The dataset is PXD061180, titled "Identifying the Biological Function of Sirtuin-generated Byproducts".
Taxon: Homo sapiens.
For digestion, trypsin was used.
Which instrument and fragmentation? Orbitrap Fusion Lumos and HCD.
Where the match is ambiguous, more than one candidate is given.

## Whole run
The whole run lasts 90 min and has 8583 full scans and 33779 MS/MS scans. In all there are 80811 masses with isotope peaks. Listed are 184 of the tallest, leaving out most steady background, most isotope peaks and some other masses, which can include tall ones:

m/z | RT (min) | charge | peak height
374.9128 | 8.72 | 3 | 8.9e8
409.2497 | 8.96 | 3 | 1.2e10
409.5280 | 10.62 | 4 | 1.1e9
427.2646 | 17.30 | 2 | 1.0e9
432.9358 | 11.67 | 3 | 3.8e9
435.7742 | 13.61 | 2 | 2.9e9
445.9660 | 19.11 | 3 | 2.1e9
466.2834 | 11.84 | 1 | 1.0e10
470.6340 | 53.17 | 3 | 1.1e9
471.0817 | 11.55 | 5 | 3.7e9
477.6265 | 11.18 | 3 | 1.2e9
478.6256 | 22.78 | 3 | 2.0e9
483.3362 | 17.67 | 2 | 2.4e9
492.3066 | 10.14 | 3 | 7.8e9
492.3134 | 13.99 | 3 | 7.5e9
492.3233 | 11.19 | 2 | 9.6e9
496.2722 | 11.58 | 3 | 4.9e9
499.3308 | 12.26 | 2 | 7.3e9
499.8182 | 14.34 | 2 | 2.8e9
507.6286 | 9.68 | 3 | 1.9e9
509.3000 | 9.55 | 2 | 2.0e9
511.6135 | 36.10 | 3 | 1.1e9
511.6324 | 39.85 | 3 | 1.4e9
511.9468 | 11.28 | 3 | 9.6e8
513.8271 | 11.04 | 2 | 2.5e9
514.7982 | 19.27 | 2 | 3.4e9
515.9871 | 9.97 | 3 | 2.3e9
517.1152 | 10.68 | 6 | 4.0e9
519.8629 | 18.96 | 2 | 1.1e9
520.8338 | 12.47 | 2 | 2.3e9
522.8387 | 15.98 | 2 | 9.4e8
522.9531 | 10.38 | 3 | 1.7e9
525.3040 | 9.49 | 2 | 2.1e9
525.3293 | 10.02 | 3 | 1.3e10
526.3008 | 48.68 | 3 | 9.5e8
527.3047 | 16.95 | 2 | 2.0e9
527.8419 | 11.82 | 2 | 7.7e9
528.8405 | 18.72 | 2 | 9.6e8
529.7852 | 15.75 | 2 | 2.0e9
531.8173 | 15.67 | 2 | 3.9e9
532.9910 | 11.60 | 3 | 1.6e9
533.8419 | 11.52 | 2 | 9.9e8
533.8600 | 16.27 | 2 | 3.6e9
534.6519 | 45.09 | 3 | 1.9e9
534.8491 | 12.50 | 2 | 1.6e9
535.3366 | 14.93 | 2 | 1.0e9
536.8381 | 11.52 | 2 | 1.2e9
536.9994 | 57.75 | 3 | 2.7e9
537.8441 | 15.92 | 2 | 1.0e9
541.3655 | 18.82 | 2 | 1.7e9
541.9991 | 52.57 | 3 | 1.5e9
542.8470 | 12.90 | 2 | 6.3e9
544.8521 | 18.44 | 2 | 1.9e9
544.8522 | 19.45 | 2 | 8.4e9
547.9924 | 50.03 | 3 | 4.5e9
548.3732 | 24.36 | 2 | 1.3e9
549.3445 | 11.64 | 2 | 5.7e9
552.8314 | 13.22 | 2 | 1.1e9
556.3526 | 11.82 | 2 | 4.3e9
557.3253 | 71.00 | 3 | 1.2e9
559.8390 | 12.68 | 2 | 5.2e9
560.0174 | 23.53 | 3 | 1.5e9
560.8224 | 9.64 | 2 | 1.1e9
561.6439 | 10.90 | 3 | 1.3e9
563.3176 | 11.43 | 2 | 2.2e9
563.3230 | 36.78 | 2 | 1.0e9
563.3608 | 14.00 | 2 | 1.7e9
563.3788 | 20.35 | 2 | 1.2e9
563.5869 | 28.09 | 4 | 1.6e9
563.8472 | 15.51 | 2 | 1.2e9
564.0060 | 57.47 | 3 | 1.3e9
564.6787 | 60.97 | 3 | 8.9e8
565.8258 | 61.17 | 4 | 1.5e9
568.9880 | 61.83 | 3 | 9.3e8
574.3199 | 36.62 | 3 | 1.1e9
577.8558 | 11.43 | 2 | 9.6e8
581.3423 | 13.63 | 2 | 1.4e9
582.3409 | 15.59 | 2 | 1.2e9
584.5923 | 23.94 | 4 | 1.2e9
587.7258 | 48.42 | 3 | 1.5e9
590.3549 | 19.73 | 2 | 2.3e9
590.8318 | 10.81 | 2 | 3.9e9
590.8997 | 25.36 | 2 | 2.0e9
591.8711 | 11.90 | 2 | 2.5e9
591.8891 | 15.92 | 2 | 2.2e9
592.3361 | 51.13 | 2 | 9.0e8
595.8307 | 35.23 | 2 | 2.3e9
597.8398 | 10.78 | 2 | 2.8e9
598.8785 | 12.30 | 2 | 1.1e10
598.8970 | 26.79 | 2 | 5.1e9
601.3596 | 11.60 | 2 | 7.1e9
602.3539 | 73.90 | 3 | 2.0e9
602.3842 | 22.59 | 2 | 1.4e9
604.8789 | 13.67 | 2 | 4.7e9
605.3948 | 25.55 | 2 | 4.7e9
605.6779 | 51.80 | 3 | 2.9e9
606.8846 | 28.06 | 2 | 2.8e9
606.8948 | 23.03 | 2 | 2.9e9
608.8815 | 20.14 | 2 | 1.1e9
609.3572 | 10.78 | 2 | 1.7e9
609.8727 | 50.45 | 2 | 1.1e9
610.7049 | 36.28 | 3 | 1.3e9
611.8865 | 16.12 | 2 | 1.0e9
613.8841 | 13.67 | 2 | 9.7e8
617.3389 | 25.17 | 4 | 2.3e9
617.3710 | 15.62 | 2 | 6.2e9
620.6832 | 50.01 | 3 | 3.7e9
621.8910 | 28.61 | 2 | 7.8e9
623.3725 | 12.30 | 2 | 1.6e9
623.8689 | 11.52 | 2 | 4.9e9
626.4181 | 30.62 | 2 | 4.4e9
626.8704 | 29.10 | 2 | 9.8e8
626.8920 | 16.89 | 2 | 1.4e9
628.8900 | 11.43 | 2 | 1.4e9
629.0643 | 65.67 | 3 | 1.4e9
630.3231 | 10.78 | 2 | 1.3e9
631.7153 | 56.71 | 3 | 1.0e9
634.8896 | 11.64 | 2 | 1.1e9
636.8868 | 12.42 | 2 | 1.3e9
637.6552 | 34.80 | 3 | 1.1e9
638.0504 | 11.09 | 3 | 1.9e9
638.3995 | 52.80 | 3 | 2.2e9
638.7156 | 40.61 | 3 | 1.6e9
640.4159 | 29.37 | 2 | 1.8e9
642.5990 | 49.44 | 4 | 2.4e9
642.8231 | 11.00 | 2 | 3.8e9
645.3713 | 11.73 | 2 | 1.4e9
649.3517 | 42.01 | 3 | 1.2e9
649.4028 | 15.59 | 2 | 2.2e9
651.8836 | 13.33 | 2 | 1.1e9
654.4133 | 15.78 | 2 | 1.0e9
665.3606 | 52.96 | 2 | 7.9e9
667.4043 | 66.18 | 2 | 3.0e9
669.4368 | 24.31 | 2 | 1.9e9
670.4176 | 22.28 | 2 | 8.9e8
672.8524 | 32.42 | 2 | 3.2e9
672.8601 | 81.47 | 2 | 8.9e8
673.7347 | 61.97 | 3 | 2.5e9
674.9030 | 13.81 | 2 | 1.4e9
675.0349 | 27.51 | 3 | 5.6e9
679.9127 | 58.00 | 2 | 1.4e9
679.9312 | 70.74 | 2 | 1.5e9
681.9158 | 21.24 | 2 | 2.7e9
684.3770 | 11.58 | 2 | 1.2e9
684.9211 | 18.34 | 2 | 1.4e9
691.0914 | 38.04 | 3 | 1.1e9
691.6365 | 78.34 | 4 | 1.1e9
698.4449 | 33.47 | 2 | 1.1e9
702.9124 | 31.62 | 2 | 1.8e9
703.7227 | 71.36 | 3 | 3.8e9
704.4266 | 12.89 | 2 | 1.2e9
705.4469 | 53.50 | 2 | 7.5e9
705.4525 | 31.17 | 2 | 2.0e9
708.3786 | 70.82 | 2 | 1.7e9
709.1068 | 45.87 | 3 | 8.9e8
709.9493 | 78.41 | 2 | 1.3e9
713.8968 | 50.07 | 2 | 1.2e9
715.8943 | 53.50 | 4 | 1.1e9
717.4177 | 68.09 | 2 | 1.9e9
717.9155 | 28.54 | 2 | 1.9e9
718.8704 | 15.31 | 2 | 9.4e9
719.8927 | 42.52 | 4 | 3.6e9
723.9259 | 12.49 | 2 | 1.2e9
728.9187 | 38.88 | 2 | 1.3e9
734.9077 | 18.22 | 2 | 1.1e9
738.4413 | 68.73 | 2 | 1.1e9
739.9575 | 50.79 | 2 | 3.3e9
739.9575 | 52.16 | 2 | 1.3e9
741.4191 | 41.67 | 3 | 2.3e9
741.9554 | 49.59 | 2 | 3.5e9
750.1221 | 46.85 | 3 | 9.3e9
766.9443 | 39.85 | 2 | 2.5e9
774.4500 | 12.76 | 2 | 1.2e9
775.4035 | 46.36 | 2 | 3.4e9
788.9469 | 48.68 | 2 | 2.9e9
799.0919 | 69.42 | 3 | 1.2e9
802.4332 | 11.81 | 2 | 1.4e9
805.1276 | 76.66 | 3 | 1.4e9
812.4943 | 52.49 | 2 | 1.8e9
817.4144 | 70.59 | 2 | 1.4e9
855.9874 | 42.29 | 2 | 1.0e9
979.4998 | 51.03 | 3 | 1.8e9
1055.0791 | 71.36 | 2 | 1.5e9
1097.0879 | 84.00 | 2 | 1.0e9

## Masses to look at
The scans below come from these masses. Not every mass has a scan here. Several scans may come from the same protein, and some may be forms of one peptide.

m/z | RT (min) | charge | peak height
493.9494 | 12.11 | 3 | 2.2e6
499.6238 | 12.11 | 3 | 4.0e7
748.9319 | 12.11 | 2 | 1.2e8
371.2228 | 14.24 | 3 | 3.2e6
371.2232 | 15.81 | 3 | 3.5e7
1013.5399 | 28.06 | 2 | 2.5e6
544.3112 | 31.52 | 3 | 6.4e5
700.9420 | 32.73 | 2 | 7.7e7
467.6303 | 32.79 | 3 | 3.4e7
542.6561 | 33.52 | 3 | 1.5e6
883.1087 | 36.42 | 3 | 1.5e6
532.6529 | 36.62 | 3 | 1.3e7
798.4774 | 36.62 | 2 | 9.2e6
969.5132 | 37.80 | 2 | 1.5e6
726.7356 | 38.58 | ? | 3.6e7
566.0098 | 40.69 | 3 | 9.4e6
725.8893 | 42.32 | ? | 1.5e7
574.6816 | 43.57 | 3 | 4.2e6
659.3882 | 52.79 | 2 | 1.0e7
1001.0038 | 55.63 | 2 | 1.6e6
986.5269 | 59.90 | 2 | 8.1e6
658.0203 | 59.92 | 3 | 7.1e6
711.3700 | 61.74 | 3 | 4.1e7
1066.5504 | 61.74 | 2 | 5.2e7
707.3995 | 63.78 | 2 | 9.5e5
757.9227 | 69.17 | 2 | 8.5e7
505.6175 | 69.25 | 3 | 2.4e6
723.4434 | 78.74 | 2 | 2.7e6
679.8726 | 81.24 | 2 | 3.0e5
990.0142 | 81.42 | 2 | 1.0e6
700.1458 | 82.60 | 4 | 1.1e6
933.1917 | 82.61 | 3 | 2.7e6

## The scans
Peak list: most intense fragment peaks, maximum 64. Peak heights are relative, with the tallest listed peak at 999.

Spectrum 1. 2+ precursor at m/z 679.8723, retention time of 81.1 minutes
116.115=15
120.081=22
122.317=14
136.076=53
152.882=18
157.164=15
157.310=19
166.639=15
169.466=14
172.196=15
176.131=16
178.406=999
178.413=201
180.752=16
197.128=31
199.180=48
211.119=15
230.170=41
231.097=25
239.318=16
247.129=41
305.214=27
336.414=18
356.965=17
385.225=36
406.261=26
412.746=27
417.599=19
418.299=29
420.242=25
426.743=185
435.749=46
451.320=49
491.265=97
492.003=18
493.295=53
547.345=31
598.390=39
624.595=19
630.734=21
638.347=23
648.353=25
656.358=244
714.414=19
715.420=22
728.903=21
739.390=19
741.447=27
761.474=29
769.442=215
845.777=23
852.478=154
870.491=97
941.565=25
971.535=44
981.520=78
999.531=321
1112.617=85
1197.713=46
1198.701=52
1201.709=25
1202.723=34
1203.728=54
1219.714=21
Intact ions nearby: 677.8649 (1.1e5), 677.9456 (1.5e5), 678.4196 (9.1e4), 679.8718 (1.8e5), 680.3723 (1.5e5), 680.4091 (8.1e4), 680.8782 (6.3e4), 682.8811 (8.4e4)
Proposed sequence: (tmtpro)-TSYLTELID (99%)
Source protein: Serine/threonine-protein kinase 26 (STK26, Q9P289) (or a close relative)
Peaks accounted for:
  136.076 imm Y
  247.129 y2
  305.214 intact tag
  406.261 b1
  493.295 b2
  638.347 b3-18
  656.358 b3
  741.447 a4
  769.442 b4
  852.478 b5-18
  870.491 b5
  971.535 a6
  981.520 b6-18
  999.531 b6
  1112.617 b7

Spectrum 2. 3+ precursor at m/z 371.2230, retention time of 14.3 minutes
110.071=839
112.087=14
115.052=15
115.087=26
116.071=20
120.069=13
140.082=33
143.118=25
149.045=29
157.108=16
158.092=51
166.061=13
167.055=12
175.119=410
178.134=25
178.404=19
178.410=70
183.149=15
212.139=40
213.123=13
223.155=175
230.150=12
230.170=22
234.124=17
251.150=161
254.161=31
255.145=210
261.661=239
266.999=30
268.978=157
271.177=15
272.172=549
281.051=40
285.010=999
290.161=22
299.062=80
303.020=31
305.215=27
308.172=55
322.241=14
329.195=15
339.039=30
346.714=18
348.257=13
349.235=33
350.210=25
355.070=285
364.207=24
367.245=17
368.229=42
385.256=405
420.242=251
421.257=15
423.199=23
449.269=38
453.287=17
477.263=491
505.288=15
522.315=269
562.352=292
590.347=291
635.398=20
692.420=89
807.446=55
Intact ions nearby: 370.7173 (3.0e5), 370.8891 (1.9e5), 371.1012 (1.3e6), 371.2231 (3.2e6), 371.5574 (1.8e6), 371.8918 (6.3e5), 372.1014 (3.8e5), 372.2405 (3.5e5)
Proposed sequence: (tmtpro)-DLGHLPR (70%)
Peaks accounted for:
  110.071 imm H
  112.087 imm R-17
  157.108 y1-18
  158.092 y1-17
  175.119 y1
  223.155 internal HL-28
  251.150 internal HL
  254.161 y2-18
  255.145 y2-17
  261.661 y4^2
  272.172 y2
  305.215 intact tag
  308.172 internal LGH
  346.714 y6^2
  364.207 b4^2
  367.245 y3-18
  368.229 y3-17
  385.256 y3
  420.242 b1
  421.257 internal LGHL
  505.288 y4-17
  522.315 y4
  562.352 a3
  590.347 b3
  692.420 y6

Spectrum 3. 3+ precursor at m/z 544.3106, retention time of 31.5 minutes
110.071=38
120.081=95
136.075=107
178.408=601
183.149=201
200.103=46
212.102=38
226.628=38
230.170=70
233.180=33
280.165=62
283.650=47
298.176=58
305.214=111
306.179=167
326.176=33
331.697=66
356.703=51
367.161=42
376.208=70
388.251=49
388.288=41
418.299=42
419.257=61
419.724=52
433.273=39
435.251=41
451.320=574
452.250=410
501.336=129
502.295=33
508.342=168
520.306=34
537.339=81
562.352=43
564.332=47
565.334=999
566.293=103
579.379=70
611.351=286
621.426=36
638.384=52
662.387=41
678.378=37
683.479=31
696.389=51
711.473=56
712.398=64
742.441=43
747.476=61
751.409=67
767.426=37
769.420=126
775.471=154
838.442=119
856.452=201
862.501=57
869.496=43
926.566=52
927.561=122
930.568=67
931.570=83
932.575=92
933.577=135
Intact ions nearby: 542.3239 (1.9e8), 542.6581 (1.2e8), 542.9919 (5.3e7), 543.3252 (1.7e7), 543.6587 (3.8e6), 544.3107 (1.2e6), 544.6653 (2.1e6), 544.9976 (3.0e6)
Proposed sequence: (tmtpro)-M(ox)LPISGTC(cam)K(tmtpro) (99%)
Source protein: THUMP domain-containing protein 1 (THUMPD1, Q9NXG2)
Peaks accounted for:
  280.165 internal PIS-18
  298.176 internal PIS
  305.214 intact tag
  306.179 y2^2
  356.703 y3^2
  376.208 y4-18^2
  419.724 y5-18^2
  451.320 y1
  452.250 b1
  501.336 b2-64
  537.339 a2
  565.334 b2
  611.351 y2
  662.387 b3
  711.473 b4-64
  712.398 y3
  747.476 a4
  751.409 y4-18
  769.420 y4
  775.471 b4
  838.442 y5-18
  856.452 y5
  862.501 b5

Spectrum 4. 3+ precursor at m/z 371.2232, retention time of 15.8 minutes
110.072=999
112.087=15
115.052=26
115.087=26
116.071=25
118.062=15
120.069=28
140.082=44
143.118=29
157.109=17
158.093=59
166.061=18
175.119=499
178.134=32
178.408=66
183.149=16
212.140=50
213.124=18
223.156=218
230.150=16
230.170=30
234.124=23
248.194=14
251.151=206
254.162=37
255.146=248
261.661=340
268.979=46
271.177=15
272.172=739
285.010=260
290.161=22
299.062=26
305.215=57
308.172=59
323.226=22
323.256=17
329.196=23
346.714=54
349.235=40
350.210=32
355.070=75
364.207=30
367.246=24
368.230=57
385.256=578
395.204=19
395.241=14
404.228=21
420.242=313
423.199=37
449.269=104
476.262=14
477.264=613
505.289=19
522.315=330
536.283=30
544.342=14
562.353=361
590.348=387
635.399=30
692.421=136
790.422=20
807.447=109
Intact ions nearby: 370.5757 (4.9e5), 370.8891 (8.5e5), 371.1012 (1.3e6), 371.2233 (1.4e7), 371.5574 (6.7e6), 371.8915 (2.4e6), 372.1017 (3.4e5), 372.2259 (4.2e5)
Proposed sequence: (tmtpro)-DLGHLPR (65%); (tmtpro)-DGLLHPR (5%)
Fragments explained for the leading candidate:
  110.072 imm H
  112.087 imm R-17
  157.109 y1-18
  158.093 y1-17
  175.119 y1
  223.156 internal HL-28
  251.151 internal HL
  254.162 y2-18
  255.146 y2-17
  261.661 y4^2
  272.172 y2
  305.215 intact tag
  308.172 internal LGH
  346.714 y6^2
  364.207 b4^2
  367.246 y3-18
  368.230 y3-17
  385.256 y3
  420.242 b1
  505.289 y4-17
  522.315 y4
  562.353 a3
  590.348 b3
  692.421 y6

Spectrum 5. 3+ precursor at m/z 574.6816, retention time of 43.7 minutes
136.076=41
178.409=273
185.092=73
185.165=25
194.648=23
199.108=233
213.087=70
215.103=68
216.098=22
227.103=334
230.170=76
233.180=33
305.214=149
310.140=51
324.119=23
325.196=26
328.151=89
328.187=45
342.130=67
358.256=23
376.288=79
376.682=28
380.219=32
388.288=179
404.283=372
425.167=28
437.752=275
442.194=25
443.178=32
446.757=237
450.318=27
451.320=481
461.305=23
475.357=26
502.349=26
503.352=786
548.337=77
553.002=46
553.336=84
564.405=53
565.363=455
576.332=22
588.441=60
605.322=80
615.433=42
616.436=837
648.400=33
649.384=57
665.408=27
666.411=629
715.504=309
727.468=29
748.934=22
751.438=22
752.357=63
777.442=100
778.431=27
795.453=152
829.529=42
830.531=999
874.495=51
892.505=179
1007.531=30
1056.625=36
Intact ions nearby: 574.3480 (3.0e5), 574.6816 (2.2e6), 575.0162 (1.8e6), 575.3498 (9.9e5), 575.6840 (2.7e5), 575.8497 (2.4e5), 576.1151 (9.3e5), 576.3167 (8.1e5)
Proposed sequence: (tmtpro)-VVIVDPETNK(tmtpro) (99%)
Source protein: Desmoplakin (DSP, P15924)
Peaks accounted for:
  185.092 internal DP-28
  199.108 internal PE-28
  213.087 internal DP
  215.103 internal VD
  216.098 internal TN
  227.103 internal PE
  305.214 intact tag
  310.140 internal PET-18
  324.119 internal DPE-18
  325.196 y3-17^2
  328.151 internal PET
  328.187 internal IVD
  342.130 internal DPE
  376.288 a1
  404.283 b1
  437.752 y5-18^2
  442.194 internal PETN
  443.178 internal DPET
  446.757 y5^2
  451.320 y1
  475.357 a2
  503.352 b2
  548.337 y2-17
  565.363 y2
  588.441 a3
  616.436 b3
  648.400 y3-18
  649.384 y3-17
  666.411 y3
  715.504 b4
  777.442 y4-18
  778.431 y4-17
  795.453 y4
  830.531 b5
  874.495 y5-18
  892.505 y5
  1007.531 y6
  1056.625 b7

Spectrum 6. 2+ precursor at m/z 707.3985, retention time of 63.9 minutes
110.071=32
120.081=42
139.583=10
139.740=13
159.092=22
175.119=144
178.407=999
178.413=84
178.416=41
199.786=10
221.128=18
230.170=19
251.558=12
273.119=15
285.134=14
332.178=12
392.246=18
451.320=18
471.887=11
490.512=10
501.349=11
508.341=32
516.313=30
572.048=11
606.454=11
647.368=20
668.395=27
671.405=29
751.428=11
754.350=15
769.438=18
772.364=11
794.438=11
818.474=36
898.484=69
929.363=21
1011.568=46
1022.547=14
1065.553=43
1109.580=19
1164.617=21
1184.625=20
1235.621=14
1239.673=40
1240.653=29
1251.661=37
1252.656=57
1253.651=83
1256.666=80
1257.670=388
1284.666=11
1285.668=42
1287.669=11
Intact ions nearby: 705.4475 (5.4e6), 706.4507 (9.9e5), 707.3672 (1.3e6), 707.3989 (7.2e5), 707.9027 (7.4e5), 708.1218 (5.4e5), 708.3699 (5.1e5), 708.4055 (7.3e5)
Proposed sequence: (tmtpro)-SYLTELIDR (99%)
Source protein: Serine/threonine-protein kinase 26 (STK26, Q9P289) (or a close relative)
Peaks accounted for:
  175.119 y1
  273.119 y2-17
  392.246 b1
  516.313 y4
  668.395 b3
  751.428 b4-18
  769.438 b4
  898.484 b5
  1011.568 b6
  1022.547 y8
  1239.673 b8

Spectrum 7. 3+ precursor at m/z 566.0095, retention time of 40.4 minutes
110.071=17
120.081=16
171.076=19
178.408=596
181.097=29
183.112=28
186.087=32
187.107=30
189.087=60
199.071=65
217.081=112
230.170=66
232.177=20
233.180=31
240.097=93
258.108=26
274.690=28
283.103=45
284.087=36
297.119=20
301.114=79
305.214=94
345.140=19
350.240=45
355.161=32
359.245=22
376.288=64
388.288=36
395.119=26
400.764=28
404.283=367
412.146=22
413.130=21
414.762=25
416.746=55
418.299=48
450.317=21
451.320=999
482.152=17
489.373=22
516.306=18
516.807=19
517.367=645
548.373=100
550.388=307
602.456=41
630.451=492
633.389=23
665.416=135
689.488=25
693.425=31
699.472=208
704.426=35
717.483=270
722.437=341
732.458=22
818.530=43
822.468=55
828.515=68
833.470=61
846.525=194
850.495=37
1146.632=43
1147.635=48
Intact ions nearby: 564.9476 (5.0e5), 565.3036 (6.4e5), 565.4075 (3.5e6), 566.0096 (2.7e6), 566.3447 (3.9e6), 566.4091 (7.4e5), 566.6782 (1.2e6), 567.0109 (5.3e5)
Proposed sequence: (tmtpro)-VLLSEQGDVK(tmtpro) (99%)
Source protein: Serine/threonine-protein kinase 26 (STK26, Q9P289) (or a close relative)
Peaks accounted for:
  186.087 internal QG
  189.087 internal SE-28
  199.071 internal SE-18
  217.081 internal SE
  240.097 internal EQ-18
  258.108 internal EQ
  301.114 internal QGD
  305.214 intact tag
  345.140 internal SEQ
  376.288 a1
  404.283 b1
  416.746 y5-18^2
  451.320 y1
  489.373 a2
  517.367 b2
  550.388 y2
  602.456 a3
  630.451 b3
  665.416 y3
  689.488 a4
  699.472 b4-18
  704.426 y4-18
  717.483 b4
  722.437 y4
  818.530 a5
  828.515 b5-18
  833.470 y5-17
  846.525 b5
  850.495 y5
  1146.632 b8
  1147.635 b8 M+1

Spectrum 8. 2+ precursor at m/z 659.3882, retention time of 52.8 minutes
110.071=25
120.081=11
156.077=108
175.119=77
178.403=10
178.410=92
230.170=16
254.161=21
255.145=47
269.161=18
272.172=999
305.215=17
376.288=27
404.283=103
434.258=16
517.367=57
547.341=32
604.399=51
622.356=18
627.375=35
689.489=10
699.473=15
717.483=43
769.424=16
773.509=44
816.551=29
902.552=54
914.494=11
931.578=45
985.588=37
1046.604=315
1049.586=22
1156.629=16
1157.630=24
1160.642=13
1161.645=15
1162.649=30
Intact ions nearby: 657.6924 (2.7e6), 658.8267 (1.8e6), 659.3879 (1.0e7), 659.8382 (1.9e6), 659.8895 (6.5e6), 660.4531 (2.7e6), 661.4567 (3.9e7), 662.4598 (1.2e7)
Proposed sequence: (tmtpro)-VLSLVDDPR (99%)
Source protein: Large ribosomal subunit protein mL37 (MRPL37, Q9BZE1)
Peaks accounted for:
  175.119 y1
  254.161 y2-18
  255.145 y2-17
  272.172 y2
  305.215 intact tag
  376.288 a1
  404.283 b1
  517.367 b2
  604.399 b3
  689.489 a4
  699.473 b4-18
  717.483 b4
  816.551 b5
  914.494 y8
  931.578 b6
  1046.604 b7

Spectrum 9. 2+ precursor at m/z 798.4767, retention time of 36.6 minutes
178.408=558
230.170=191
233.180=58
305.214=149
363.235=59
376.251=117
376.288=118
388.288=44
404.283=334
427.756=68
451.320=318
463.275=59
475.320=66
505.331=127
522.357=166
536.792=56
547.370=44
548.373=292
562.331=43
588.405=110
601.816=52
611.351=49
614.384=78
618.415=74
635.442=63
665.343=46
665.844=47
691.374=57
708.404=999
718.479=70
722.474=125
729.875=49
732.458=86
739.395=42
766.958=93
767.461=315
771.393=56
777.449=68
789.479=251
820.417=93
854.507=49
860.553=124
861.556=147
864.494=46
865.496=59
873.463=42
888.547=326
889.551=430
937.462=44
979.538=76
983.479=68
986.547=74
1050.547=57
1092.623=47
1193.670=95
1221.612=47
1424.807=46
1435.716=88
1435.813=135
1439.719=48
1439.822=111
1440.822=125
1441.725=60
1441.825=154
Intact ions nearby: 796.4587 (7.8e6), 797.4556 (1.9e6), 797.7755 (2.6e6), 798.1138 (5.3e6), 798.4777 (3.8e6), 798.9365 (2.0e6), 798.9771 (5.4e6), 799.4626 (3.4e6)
Proposed sequence: (tmtpro)-VTLNGVPC(cam)K(tmtpro) (99%)
Source protein: Plexin-B2 (PLXNB2, O15031)
Peaks accounted for:
  305.214 intact tag
  376.288 a1
  404.283 b1
  451.320 y1
  505.331 b2
  611.351 y2
  618.415 b3
  691.374 y3-17
  708.404 y3
  732.458 b4
  789.479 b5
  860.553 a6
  864.494 y5
  888.547 b6
Probable second peptide in the scan: (tmtpro)-VAIHEAM(ox)EQQTISIAK(tmtpro) (3+), giving b2 475.320, y2 522.357, b3 588.405, y3 635.442, y4 722.474, b5 854.507

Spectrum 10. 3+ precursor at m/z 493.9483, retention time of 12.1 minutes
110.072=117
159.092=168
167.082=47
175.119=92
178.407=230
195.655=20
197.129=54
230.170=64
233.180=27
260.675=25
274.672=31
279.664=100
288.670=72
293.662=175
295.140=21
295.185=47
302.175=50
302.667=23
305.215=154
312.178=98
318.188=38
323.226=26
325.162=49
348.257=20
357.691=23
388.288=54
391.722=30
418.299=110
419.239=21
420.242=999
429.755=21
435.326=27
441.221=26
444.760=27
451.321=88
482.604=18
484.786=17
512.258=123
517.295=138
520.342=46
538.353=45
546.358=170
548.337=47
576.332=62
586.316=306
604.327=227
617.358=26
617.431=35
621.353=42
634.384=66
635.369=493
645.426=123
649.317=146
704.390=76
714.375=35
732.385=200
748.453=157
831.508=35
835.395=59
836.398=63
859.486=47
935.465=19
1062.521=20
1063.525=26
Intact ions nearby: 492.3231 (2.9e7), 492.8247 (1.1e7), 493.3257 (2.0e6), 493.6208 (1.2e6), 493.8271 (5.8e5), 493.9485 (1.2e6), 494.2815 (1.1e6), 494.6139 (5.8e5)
Proposed sequence: (tmtpro)-DPSQLN(-nh3)SK(tmtpro) (75%)
Source protein: THUMP domain-containing protein 1 (THUMPD1, Q9NXG2), if the peptide is right
Peaks accounted for:
  260.675 y2-18^2
  305.215 intact tag
  318.188 y3^2
  420.242 b1
  429.755 y5-18^2
  451.321 y1
  517.295 b2
  520.342 y2-18
  538.353 y2
  576.332 a3
  586.316 b3-18
  604.327 b3
  617.358 y3-18
  635.369 y3
  704.390 a4
  714.375 b4-18
  732.385 b4
  748.453 y4
  859.486 y5-17

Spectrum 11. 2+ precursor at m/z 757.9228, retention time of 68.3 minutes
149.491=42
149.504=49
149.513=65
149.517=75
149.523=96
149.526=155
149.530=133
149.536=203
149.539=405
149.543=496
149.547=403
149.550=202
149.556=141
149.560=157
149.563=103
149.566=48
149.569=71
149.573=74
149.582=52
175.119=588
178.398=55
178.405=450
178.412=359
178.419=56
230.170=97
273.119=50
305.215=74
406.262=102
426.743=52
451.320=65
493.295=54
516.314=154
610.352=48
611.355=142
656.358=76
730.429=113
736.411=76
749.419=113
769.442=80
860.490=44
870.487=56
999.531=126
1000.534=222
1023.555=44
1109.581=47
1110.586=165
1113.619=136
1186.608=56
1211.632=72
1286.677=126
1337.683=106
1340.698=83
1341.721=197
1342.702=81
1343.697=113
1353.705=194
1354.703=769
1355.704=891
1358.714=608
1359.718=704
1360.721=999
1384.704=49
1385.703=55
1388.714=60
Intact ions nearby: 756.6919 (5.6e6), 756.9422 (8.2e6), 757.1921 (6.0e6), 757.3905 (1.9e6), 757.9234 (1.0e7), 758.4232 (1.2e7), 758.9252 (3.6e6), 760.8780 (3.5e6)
Against scan 6, this peptide measures about 101.05 Da heavier. Shared peaks include that scan's y1 and y4. Moved by the same mass: that scan's b1 to 493.295 (b2 here), b3 to 769.442 (b4 here), b4 to 870.487 (b5 here), b5 to 999.531 (b6 here).
Proposed sequence: (tmtpro)-TSYLTELIDR (90%)
Source protein: Serine/threonine-protein kinase 26 (STK26, Q9P289) (or a close relative)
Peaks accounted for:
  175.119 y1
  273.119 y2-17
  305.215 intact tag
  406.262 b1
  493.295 b2
  516.314 y4
  656.358 b3
  769.442 b4
  870.487 b5
  999.531 b6
  1109.581 y9

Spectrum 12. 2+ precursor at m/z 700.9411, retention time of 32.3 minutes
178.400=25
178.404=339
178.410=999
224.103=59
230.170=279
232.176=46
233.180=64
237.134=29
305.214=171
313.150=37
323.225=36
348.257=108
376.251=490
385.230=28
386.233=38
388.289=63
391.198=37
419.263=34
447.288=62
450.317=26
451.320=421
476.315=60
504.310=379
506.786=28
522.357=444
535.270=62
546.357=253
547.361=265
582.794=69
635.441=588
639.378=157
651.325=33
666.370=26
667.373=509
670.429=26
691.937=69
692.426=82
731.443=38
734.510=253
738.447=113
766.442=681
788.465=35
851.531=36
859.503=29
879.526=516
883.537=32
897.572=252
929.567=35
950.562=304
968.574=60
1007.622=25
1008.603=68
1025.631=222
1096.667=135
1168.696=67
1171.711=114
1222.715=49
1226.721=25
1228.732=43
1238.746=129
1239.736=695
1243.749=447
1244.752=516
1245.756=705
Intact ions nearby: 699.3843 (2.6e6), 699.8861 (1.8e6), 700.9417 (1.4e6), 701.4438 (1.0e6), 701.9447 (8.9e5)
Proposed sequence: (tmtpro)-AQYVLAK(tmtpro) (99%)
Source protein: THUMP domain-containing protein 1 (THUMPD1, Q9NXG2)
Peaks accounted for:
  305.214 intact tag
  348.257 a1
  376.251 b1
  391.198 internal QYV
  451.320 y1
  476.315 a2
  504.310 b2
  522.357 y2
  635.441 y3
  639.378 a3
  667.373 b3
  691.937 p-18^2
  692.426 p-17^2
  734.510 y4
  738.447 a4
  766.442 b4
  851.531 a5
  879.526 b5
  897.572 y5
  950.562 b6
  1008.603 y6-17
  1025.631 y6

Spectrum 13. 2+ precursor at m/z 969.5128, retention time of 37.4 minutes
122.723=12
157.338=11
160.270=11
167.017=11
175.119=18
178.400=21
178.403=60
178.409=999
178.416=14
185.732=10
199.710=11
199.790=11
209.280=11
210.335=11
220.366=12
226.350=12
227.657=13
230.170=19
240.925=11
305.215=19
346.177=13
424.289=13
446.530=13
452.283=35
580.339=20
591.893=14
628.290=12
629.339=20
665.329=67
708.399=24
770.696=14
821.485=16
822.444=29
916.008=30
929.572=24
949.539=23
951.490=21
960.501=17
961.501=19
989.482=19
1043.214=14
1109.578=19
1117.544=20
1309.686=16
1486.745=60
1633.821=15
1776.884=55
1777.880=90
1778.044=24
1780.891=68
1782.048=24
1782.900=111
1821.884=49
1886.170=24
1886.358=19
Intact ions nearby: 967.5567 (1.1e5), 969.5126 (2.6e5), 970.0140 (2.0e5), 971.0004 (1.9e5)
Proposed sequence: (tmtpro)-FGAQLQC(cam)VTGPQATR (90%)
Source protein: Plexin-B2 (PLXNB2, O15031)
Peaks accounted for:
  175.119 y1
  305.215 intact tag
  424.289 a1
  452.283 b1
  580.339 b3
  629.339 y6
  708.399 b4
  821.485 b5
  949.539 b6
  960.501 p-18^2
  989.482 y9
  1109.578 b7
  1117.544 y10
  1309.686 b9
  1486.745 y14

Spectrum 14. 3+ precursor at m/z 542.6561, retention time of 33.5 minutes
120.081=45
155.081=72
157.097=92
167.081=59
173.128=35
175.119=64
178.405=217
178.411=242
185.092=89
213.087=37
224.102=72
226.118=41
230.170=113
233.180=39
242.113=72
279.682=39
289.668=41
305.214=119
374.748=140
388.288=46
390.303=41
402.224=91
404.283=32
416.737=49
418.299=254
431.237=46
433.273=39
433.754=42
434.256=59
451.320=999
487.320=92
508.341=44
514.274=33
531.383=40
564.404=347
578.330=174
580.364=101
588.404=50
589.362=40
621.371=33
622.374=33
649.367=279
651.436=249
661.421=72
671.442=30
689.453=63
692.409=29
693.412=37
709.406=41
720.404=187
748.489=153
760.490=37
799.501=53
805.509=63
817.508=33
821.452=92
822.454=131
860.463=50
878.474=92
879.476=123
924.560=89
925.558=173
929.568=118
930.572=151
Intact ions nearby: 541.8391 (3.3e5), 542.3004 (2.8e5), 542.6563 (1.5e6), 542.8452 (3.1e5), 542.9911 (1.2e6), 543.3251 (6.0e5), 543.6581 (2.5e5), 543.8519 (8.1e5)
Proposed sequence: (tmtpro)-LC(cam)AATGPSIK(tmtpro) (99%)
Source protein: Small ribosomal subunit protein RACK1 (RACK1, P63244)
Peaks accounted for:
  155.081 internal GP
  157.097 internal PS-28
  167.081 internal PS-18
  185.092 internal PS
  224.102 internal GPS-18
  242.113 internal GPS
  305.214 intact tag
  374.748 y4^2
  390.303 a1
  418.299 b1
  451.320 y1
  564.404 y2
  578.330 b2
  621.371 a3
  649.367 b3
  651.436 y3
  692.409 a4
  720.404 b4
  748.489 y4
  805.509 y5
  821.452 b5
  860.463 b6-18
  878.474 b6

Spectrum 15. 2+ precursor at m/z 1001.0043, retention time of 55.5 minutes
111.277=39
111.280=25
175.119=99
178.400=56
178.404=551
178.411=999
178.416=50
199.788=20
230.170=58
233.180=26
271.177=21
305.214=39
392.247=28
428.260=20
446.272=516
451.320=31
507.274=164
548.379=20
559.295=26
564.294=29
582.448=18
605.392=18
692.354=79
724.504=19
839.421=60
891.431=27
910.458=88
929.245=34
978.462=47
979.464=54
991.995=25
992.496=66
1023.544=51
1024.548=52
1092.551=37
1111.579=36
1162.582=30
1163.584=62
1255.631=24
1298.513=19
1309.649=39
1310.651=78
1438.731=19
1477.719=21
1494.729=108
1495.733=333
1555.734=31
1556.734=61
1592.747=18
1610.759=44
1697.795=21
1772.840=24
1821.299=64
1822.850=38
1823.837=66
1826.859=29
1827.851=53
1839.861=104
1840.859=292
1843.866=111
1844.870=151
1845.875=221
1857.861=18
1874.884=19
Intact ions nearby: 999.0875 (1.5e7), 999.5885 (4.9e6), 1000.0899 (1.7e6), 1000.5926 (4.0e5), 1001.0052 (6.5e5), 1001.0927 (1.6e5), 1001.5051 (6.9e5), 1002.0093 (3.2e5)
Proposed sequence: (tmtpro)-SDGQFALSGSWDGTLR (99%)
Source protein: Small ribosomal subunit protein RACK1 (RACK1, P63244)
Peaks accounted for:
  175.119 y1
  271.177 y2-17
  305.214 intact tag
  392.247 b1
  428.260 y4-18
  446.272 y4
  507.274 b2
  564.294 b3
  692.354 b4
  839.421 b5
  891.431 y8
  910.458 b6
  978.462 y9
  979.464 y9 M+1
  991.995 p-18^2
  992.496 p-17^2
  1023.544 b7
  1024.548 b7 M+1
  1162.582 y11
  1309.649 y12
  1477.719 y14-17
  1494.729 y14
  1555.734 b12
  1592.747 y15-17

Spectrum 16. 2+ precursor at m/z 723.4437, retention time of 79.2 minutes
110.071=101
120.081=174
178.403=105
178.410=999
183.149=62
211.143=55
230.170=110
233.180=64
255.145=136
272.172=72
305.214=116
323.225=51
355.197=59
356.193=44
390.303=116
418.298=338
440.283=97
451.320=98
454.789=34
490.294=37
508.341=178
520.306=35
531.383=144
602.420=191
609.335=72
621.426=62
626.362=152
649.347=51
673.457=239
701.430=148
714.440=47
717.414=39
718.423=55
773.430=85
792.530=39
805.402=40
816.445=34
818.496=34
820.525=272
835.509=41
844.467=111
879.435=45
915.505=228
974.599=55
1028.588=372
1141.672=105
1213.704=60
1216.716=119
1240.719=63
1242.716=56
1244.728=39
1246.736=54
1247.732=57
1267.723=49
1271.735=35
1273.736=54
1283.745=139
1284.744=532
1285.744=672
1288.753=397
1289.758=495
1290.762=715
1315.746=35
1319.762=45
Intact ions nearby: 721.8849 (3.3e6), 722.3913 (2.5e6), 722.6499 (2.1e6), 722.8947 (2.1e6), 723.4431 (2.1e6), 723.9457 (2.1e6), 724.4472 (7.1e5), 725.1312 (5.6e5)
Proposed sequence: (tmtpro)-LLAAFPGVTPR (99%)
Source protein: Nischarin (NISCH, Q9Y2I1)
Peaks accounted for:
  120.081 imm F
  255.145 y2-17
  272.172 y2
  305.214 intact tag
  355.197 internal PGVT
  356.193 y3-17
  390.303 a1
  418.298 b1
  531.383 b2
  602.420 b3
  609.335 y6-17
  626.362 y6
  673.457 b4
  714.440 p-18^2
  773.430 y7
  792.530 a5
  820.525 b5
  844.467 y8
  915.505 y9
  974.599 b7
  1028.588 y10

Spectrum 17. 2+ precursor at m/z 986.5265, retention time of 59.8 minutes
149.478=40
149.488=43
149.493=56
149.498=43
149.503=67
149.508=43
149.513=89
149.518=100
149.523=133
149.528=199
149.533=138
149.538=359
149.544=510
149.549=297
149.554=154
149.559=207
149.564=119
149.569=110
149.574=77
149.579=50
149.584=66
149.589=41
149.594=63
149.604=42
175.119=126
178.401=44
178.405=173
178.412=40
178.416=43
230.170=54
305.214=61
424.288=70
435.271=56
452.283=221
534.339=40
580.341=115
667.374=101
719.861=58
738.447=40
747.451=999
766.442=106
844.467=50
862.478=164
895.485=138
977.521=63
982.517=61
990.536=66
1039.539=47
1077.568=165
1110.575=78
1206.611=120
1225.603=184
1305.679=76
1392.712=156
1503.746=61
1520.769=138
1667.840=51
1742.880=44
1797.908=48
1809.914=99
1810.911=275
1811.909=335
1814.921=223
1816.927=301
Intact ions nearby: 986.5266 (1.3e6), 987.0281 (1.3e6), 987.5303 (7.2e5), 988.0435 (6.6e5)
Proposed sequence: (tmtpro)-FQSVESGAN(deam)NVVFIR (99%)
Source protein: THUMP domain-containing protein 1 (THUMPD1, Q9NXG2)
Peaks accounted for:
  175.119 y1
  305.214 intact tag
  424.288 a1
  435.271 y3
  452.283 b1
  534.339 y4
  580.341 b2
  667.374 b3
  738.447 a4
  747.451 y6
  766.442 b4
  862.478 y7
  895.485 b5
  977.521 p-18^2
  982.517 b6
  990.536 y9
  1039.539 b7
  1077.568 y10
  1110.575 b8
  1206.611 y11
  1225.603 b9
  1305.679 y12
  1392.712 y13
  1503.746 y14-17
  1520.769 y14

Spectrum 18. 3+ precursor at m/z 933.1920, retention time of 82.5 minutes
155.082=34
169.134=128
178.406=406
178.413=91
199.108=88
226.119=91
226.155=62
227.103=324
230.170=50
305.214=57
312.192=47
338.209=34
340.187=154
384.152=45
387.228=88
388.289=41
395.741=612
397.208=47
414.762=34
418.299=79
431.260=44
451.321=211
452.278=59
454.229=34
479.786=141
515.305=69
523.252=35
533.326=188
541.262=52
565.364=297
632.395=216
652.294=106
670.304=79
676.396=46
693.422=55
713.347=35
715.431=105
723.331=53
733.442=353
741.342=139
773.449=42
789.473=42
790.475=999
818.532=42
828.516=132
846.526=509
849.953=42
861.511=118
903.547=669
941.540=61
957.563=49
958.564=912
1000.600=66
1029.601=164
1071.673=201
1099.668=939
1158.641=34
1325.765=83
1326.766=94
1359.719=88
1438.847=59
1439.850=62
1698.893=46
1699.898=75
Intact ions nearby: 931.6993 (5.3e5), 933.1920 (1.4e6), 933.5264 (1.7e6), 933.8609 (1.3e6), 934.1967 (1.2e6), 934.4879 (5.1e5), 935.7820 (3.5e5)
Proposed sequence: (tmtpro)-LDVTLGPVPEIGGSEAPAPQNK(tmtpro) (99%)
Source protein: Probable rRNA-processing protein EBP2 (EBNA1BP2, Q99848)
Peaks accounted for:
  155.082 internal GP
  199.108 internal PE-28
  226.119 internal PQ
  227.103 internal PE
  305.214 intact tag
  340.187 internal PEI
  387.228 y4-17^2
  395.741 y4^2
  397.208 internal PEIG
  418.299 b1
  431.260 y5^2
  451.321 y1
  454.229 internal PEIGG
  479.786 y6^2
  515.305 y7^2
  533.326 b2
  541.262 internal PEIGGS
  565.364 y2
  632.395 b3
  676.396 y3-17
  693.422 y3
  715.431 b4-18
  733.442 b4
  773.449 y4-17
  790.475 y4
  818.532 a5
  828.516 b5-18
  846.526 b5
  849.953 y14^2
  861.511 y5
  903.547 b6
  941.540 y6-17
  958.564 y6
  1000.600 b7
  1029.601 y7
  1071.673 a8
  1099.668 b8
  1158.641 y8
  1325.765 b10
  1326.766 b10 M+1
  1359.719 y11
  1438.847 b11
  1439.850 b11 M+1
  1698.893 y14
  1699.898 y14 M+1

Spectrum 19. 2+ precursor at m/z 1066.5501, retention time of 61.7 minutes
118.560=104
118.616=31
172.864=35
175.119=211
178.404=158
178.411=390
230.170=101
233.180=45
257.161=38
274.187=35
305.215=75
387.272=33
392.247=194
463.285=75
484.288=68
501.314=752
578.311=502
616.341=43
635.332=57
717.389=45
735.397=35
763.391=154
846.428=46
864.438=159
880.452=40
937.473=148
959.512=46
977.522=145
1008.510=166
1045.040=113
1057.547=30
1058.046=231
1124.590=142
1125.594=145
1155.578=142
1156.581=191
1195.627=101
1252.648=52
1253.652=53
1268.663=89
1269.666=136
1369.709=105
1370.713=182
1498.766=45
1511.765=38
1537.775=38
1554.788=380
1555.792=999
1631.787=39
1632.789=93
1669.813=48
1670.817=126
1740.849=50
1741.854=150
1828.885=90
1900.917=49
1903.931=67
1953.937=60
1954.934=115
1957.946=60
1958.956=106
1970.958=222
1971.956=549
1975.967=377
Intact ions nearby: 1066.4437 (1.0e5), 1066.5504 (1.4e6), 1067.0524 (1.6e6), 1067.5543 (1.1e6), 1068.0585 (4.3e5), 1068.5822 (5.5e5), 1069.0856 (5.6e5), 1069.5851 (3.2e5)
Proposed sequence: (tmtpro)-SADGQTLFAGYTDNLVR (99%)
Source protein: Small ribosomal subunit protein RACK1 (RACK1, P63244)
Peaks accounted for:
  175.119 y1
  257.161 y2-17
  274.187 y2
  305.215 intact tag
  387.272 y3
  392.247 b1
  463.285 b2
  484.288 y4-17
  501.314 y4
  578.311 b3
  616.341 y5
  635.332 b4
  717.389 y6
  735.397 a5
  763.391 b5
  846.428 b6-18
  864.438 b6
  880.452 y7
  937.473 y8
  959.512 b7-18
  977.522 b7
  1008.510 y9
  1057.547 p-18^2
  1058.046 p-17^2
  1124.590 b8
  1125.594 b8 M+1
  1155.578 y10
  1156.581 y10 M+1
  1195.627 b9
  1252.648 b10
  1253.652 b10 M+1
  1268.663 y11
  1269.666 y11 M+1
  1369.709 y12
  1537.775 y14-17
  1554.788 y14
  1631.787 b13
  1669.813 y15
  1740.849 y16

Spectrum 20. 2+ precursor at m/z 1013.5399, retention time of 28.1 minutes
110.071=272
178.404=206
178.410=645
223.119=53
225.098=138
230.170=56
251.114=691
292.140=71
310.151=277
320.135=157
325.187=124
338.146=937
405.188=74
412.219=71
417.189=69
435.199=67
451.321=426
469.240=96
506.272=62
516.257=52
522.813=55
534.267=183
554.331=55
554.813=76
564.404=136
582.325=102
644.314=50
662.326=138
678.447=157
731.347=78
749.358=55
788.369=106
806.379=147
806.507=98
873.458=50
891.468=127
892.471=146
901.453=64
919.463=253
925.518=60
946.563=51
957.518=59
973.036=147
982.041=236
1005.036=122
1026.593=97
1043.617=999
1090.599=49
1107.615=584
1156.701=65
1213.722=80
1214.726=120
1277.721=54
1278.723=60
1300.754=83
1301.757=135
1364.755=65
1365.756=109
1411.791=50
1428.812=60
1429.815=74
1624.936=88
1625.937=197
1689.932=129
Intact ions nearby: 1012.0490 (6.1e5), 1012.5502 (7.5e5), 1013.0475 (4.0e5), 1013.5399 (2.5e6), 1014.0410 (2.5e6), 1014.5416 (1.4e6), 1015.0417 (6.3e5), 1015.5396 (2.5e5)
Proposed sequence: (ac)-AHSPVQSGLPGM(ox)QNLK(tmtpro) (99%)
Source protein: a variant or close relative of Serine/threonine-protein kinase 26 (STK26, Q9P289)
Peaks accounted for:
  110.071 imm H
  223.119 a2
  225.098 internal HS
  251.114 b2
  310.151 a3
  320.135 b3-18
  325.187 internal PVQ
  338.146 b3
  412.219 internal SPVQ
  417.189 b4-18
  435.199 b4
  451.321 y1
  469.240 internal PVQSG
  506.272 a5
  516.257 b5-18
  534.267 b5
  564.404 y2
  582.325 internal PVQSGL
  644.314 b6-18
  662.326 b6
  678.447 y3
  731.347 b7-18
  749.358 b7
  806.379 b8
  806.507 y4
  891.468 a9
  901.453 b9-18
  919.463 b9
  946.563 y6-64
  1043.617 y7-64
  1107.615 y7
  1156.701 y8-64
  1213.722 y9-64
  1214.726 y9-64 M+1
  1277.721 y9
  1278.723 y9 M+1
  1300.754 y10-64
  1364.755 y10
  1428.812 y11-64
  1429.815 y11-64 M+1
  1624.936 y13-64

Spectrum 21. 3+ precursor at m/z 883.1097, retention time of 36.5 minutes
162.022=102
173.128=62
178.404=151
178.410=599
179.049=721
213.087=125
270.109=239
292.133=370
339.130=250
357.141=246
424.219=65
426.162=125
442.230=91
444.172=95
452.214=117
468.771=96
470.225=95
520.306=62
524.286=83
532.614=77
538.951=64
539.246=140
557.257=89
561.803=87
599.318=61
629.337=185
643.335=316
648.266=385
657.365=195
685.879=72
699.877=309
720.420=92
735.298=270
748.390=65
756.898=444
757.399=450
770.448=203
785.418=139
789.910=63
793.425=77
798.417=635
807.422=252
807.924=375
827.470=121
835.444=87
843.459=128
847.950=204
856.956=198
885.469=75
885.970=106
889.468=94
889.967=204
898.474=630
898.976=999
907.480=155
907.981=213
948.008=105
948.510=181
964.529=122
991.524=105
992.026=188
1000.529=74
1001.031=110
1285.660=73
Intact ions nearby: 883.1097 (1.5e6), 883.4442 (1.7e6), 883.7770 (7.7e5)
Proposed sequence: (tmtpro)-TNHIGHTGYLNTVTVSPDGSLC(cam) (99%)
Source protein: Small ribosomal subunit protein RACK1 (RACK1, P63244)
Peaks accounted for:
  179.049 y1
  213.087 internal PD
  270.109 internal PDG
  292.133 y2
  357.141 internal SPDG
  470.225 internal PDGSL
  520.306 b2
  524.286 b7-18^2
  561.803 b8^2
  643.335 b9^2
  648.266 y6
  657.365 b3
  699.877 b10^2
  735.298 y7
  748.390 b11-17^2
  756.898 b11^2
  757.399 b11^2 M+1
  770.448 b4
  798.417 b12-18^2
  807.422 b12^2
  807.924 b12^2 M+1
  827.470 b5
  847.950 b13-18^2
  856.956 b13^2
  898.474 b14-18^2
  898.976 b14-18^2 M+1
  907.480 b14^2
  907.981 b14^2 M+1
  948.008 b15-18^2
  948.510 b15-17^2
  964.529 b6
  991.524 b16-18^2
  992.026 b16-17^2
  1000.529 b16^2
  1001.031 b16^2 M+1
  1285.660 b9

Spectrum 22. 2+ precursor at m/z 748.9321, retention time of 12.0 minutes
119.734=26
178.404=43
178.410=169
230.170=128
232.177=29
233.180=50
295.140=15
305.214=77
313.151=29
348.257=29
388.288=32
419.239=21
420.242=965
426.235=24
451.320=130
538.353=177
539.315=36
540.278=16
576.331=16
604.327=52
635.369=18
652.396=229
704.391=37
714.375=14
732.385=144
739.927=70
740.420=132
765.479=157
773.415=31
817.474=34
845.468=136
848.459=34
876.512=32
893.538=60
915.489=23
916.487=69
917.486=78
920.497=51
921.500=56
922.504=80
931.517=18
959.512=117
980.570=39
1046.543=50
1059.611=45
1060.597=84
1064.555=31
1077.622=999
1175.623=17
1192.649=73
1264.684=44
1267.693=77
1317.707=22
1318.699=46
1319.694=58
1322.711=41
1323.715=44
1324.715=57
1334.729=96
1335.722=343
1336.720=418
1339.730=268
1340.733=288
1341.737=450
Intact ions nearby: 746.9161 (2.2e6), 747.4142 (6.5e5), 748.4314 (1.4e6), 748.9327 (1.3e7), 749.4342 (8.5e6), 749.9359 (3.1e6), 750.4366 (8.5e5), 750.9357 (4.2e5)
Proposed sequence: (tmtpro)-DPSQLNSK(tmtpro) (99%)
Source protein: THUMP domain-containing protein 1 (THUMPD1, Q9NXG2)
Peaks accounted for:
  295.140 internal PSQ-18
  305.214 intact tag
  313.151 internal PSQ
  420.242 b1
  426.235 internal PSQL
  451.320 y1
  538.353 y2
  539.315 y7^2
  540.278 internal PSQLN
  576.331 a3
  604.327 b3
  635.369 y3-17
  652.396 y3
  704.391 a4
  714.375 b4-18
  732.385 b4
  739.927 p-18^2
  740.420 p-17^2
  765.479 y4
  817.474 a5
  845.468 b5
  876.512 y5-17
  893.538 y5
  931.517 a6
  959.512 b6
  980.570 y6
  1046.543 b7
  1059.611 y7-18
  1060.597 y7-17
  1077.622 y7

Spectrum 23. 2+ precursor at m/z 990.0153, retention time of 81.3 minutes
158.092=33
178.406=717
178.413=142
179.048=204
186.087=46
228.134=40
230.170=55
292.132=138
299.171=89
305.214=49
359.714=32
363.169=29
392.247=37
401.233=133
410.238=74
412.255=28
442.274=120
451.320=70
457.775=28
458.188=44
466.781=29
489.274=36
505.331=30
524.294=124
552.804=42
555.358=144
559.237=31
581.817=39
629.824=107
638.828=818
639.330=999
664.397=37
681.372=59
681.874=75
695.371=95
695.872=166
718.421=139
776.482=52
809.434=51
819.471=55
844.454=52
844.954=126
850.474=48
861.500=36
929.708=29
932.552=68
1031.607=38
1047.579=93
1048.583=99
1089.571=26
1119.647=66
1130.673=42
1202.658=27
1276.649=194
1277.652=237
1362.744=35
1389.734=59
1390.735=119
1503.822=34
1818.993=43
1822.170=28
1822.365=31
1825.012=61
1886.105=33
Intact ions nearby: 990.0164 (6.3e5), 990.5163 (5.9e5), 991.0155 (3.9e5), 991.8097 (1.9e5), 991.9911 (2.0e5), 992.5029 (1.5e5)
Proposed sequence: (tmtpro)-HLYTLDGGDIINALC(cam) (99%)
Source protein: Small ribosomal subunit protein RACK1 (RACK1, P63244)
Peaks accounted for:
  179.048 y1
  292.132 y2
  299.171 internal INA
  305.214 intact tag
  363.169 y3
  412.255 internal IINA
  442.274 b1
  552.804 b7^2
  555.358 b2
  629.824 b9-18^2
  638.828 b9^2
  639.330 b9^2 M+1
  695.371 b10^2
  718.421 b3
  819.471 b4
  844.454 b13^2
  932.552 b5
  1047.579 b6
  1048.583 b6 M+1
  1276.649 b9
  1277.652 b9 M+1
  1389.734 b10

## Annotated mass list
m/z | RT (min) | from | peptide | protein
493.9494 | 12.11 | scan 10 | (tmtpro)-DPSQLN(-nh3)SK(tmtpro) (uncertain) | THUMPD1, if the peptide is right
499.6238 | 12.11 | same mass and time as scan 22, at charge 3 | (tmtpro)-DPSQLNSK(tmtpro) | THUMPD1
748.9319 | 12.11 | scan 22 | (tmtpro)-DPSQLNSK(tmtpro) | THUMPD1
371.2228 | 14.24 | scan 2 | (tmtpro)-DLGHLPR (uncertain) | -
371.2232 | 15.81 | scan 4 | (tmtpro)-DLGHLPR (uncertain) | -
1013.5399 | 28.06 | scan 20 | (ac)-AHSPVQSGLPGM(ox)QNLK(tmtpro) | a variant or close relative of STK26
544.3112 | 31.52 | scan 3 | (tmtpro)-M(ox)LPISGTC(cam)K(tmtpro) | THUMPD1
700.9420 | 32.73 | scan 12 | (tmtpro)-AQYVLAK(tmtpro) | THUMPD1
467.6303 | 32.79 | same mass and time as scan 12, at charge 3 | (tmtpro)-AQYVLAK(tmtpro) | THUMPD1
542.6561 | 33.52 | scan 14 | (tmtpro)-LC(cam)AATGPSIK(tmtpro) | RACK1
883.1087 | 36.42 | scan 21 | (tmtpro)-TNHIGHTGYLNTVTVSPDGSLC(cam) | RACK1
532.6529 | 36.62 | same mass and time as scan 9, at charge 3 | (tmtpro)-VTLNGVPC(cam)K(tmtpro) | PLXNB2
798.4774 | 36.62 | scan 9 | (tmtpro)-VTLNGVPC(cam)K(tmtpro) | PLXNB2
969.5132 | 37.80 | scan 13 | (tmtpro)-FGAQLQC(cam)VTGPQATR | PLXNB2
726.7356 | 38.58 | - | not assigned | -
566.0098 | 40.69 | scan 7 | (tmtpro)-VLLSEQGDVK(tmtpro) | STK26 (or a close relative)
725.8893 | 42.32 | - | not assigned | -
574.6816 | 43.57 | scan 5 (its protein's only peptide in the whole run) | (tmtpro)-VVIVDPETNK(tmtpro) | DSP (rests on one peptide)
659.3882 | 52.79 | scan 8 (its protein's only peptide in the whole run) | (tmtpro)-VLSLVDDPR | MRPL37 (rests on one peptide)
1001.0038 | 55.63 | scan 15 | (tmtpro)-SDGQFALSGSWDGTLR | RACK1
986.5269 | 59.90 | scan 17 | (tmtpro)-FQSVESGAN(deam)NVVFIR | THUMPD1
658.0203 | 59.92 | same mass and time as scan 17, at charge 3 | (tmtpro)-FQSVESGAN(deam)NVVFIR | THUMPD1
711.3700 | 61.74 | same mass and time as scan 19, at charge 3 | (tmtpro)-SADGQTLFAGYTDNLVR | RACK1
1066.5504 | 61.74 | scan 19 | (tmtpro)-SADGQTLFAGYTDNLVR | RACK1
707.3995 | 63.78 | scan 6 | (tmtpro)-SYLTELIDR | STK26 (or a close relative)
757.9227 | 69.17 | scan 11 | (tmtpro)-TSYLTELIDR | STK26 (or a close relative)
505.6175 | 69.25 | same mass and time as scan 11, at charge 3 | (tmtpro)-TSYLTELIDR | STK26 (or a close relative)
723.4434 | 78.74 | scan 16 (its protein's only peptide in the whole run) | (tmtpro)-LLAAFPGVTPR | NISCH (rests on one peptide)
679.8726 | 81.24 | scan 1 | (tmtpro)-TSYLTELID | STK26 (or a close relative)
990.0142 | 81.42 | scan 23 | (tmtpro)-HLYTLDGGDIINALC(cam) | RACK1
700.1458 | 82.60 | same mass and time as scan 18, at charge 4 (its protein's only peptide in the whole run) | (tmtpro)-LDVTLGPVPEIGGSEAPAPQNK(tmtpro) | EBNA1BP2 (rests on one peptide)
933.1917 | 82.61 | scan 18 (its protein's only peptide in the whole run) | (tmtpro)-LDVTLGPVPEIGGSEAPAPQNK(tmtpro) | EBNA1BP2 (rests on one peptide)

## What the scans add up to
- Scans 1, 6, 7, 11 and 20: 5 peptides of Serine/threonine-protein kinase 26 (STK26, Q9P289) or of its close relatives.
- Scans 3, 12, 17 and 22: 4 peptides of THUMP domain-containing protein 1 (THUMPD1, Q9NXG2). These scans cover residues 20-26, 117-131, 162-170 and 273-280 of its 353 residues. Scan 10 may belong here too.
- Scans 9 and 13: 2 peptides of Plexin-B2 (PLXNB2, O15031). These scans cover residues 930-938 and 942-956 of its 1838 residues.
- Scans 14, 15, 19, 21 and 23: 5 peptides of Small ribosomal subunit protein RACK1 (RACK1, P63244). These scans cover residues 73-88, 186-207, 226-240, 248-257 and 292-308 of its 317 residues.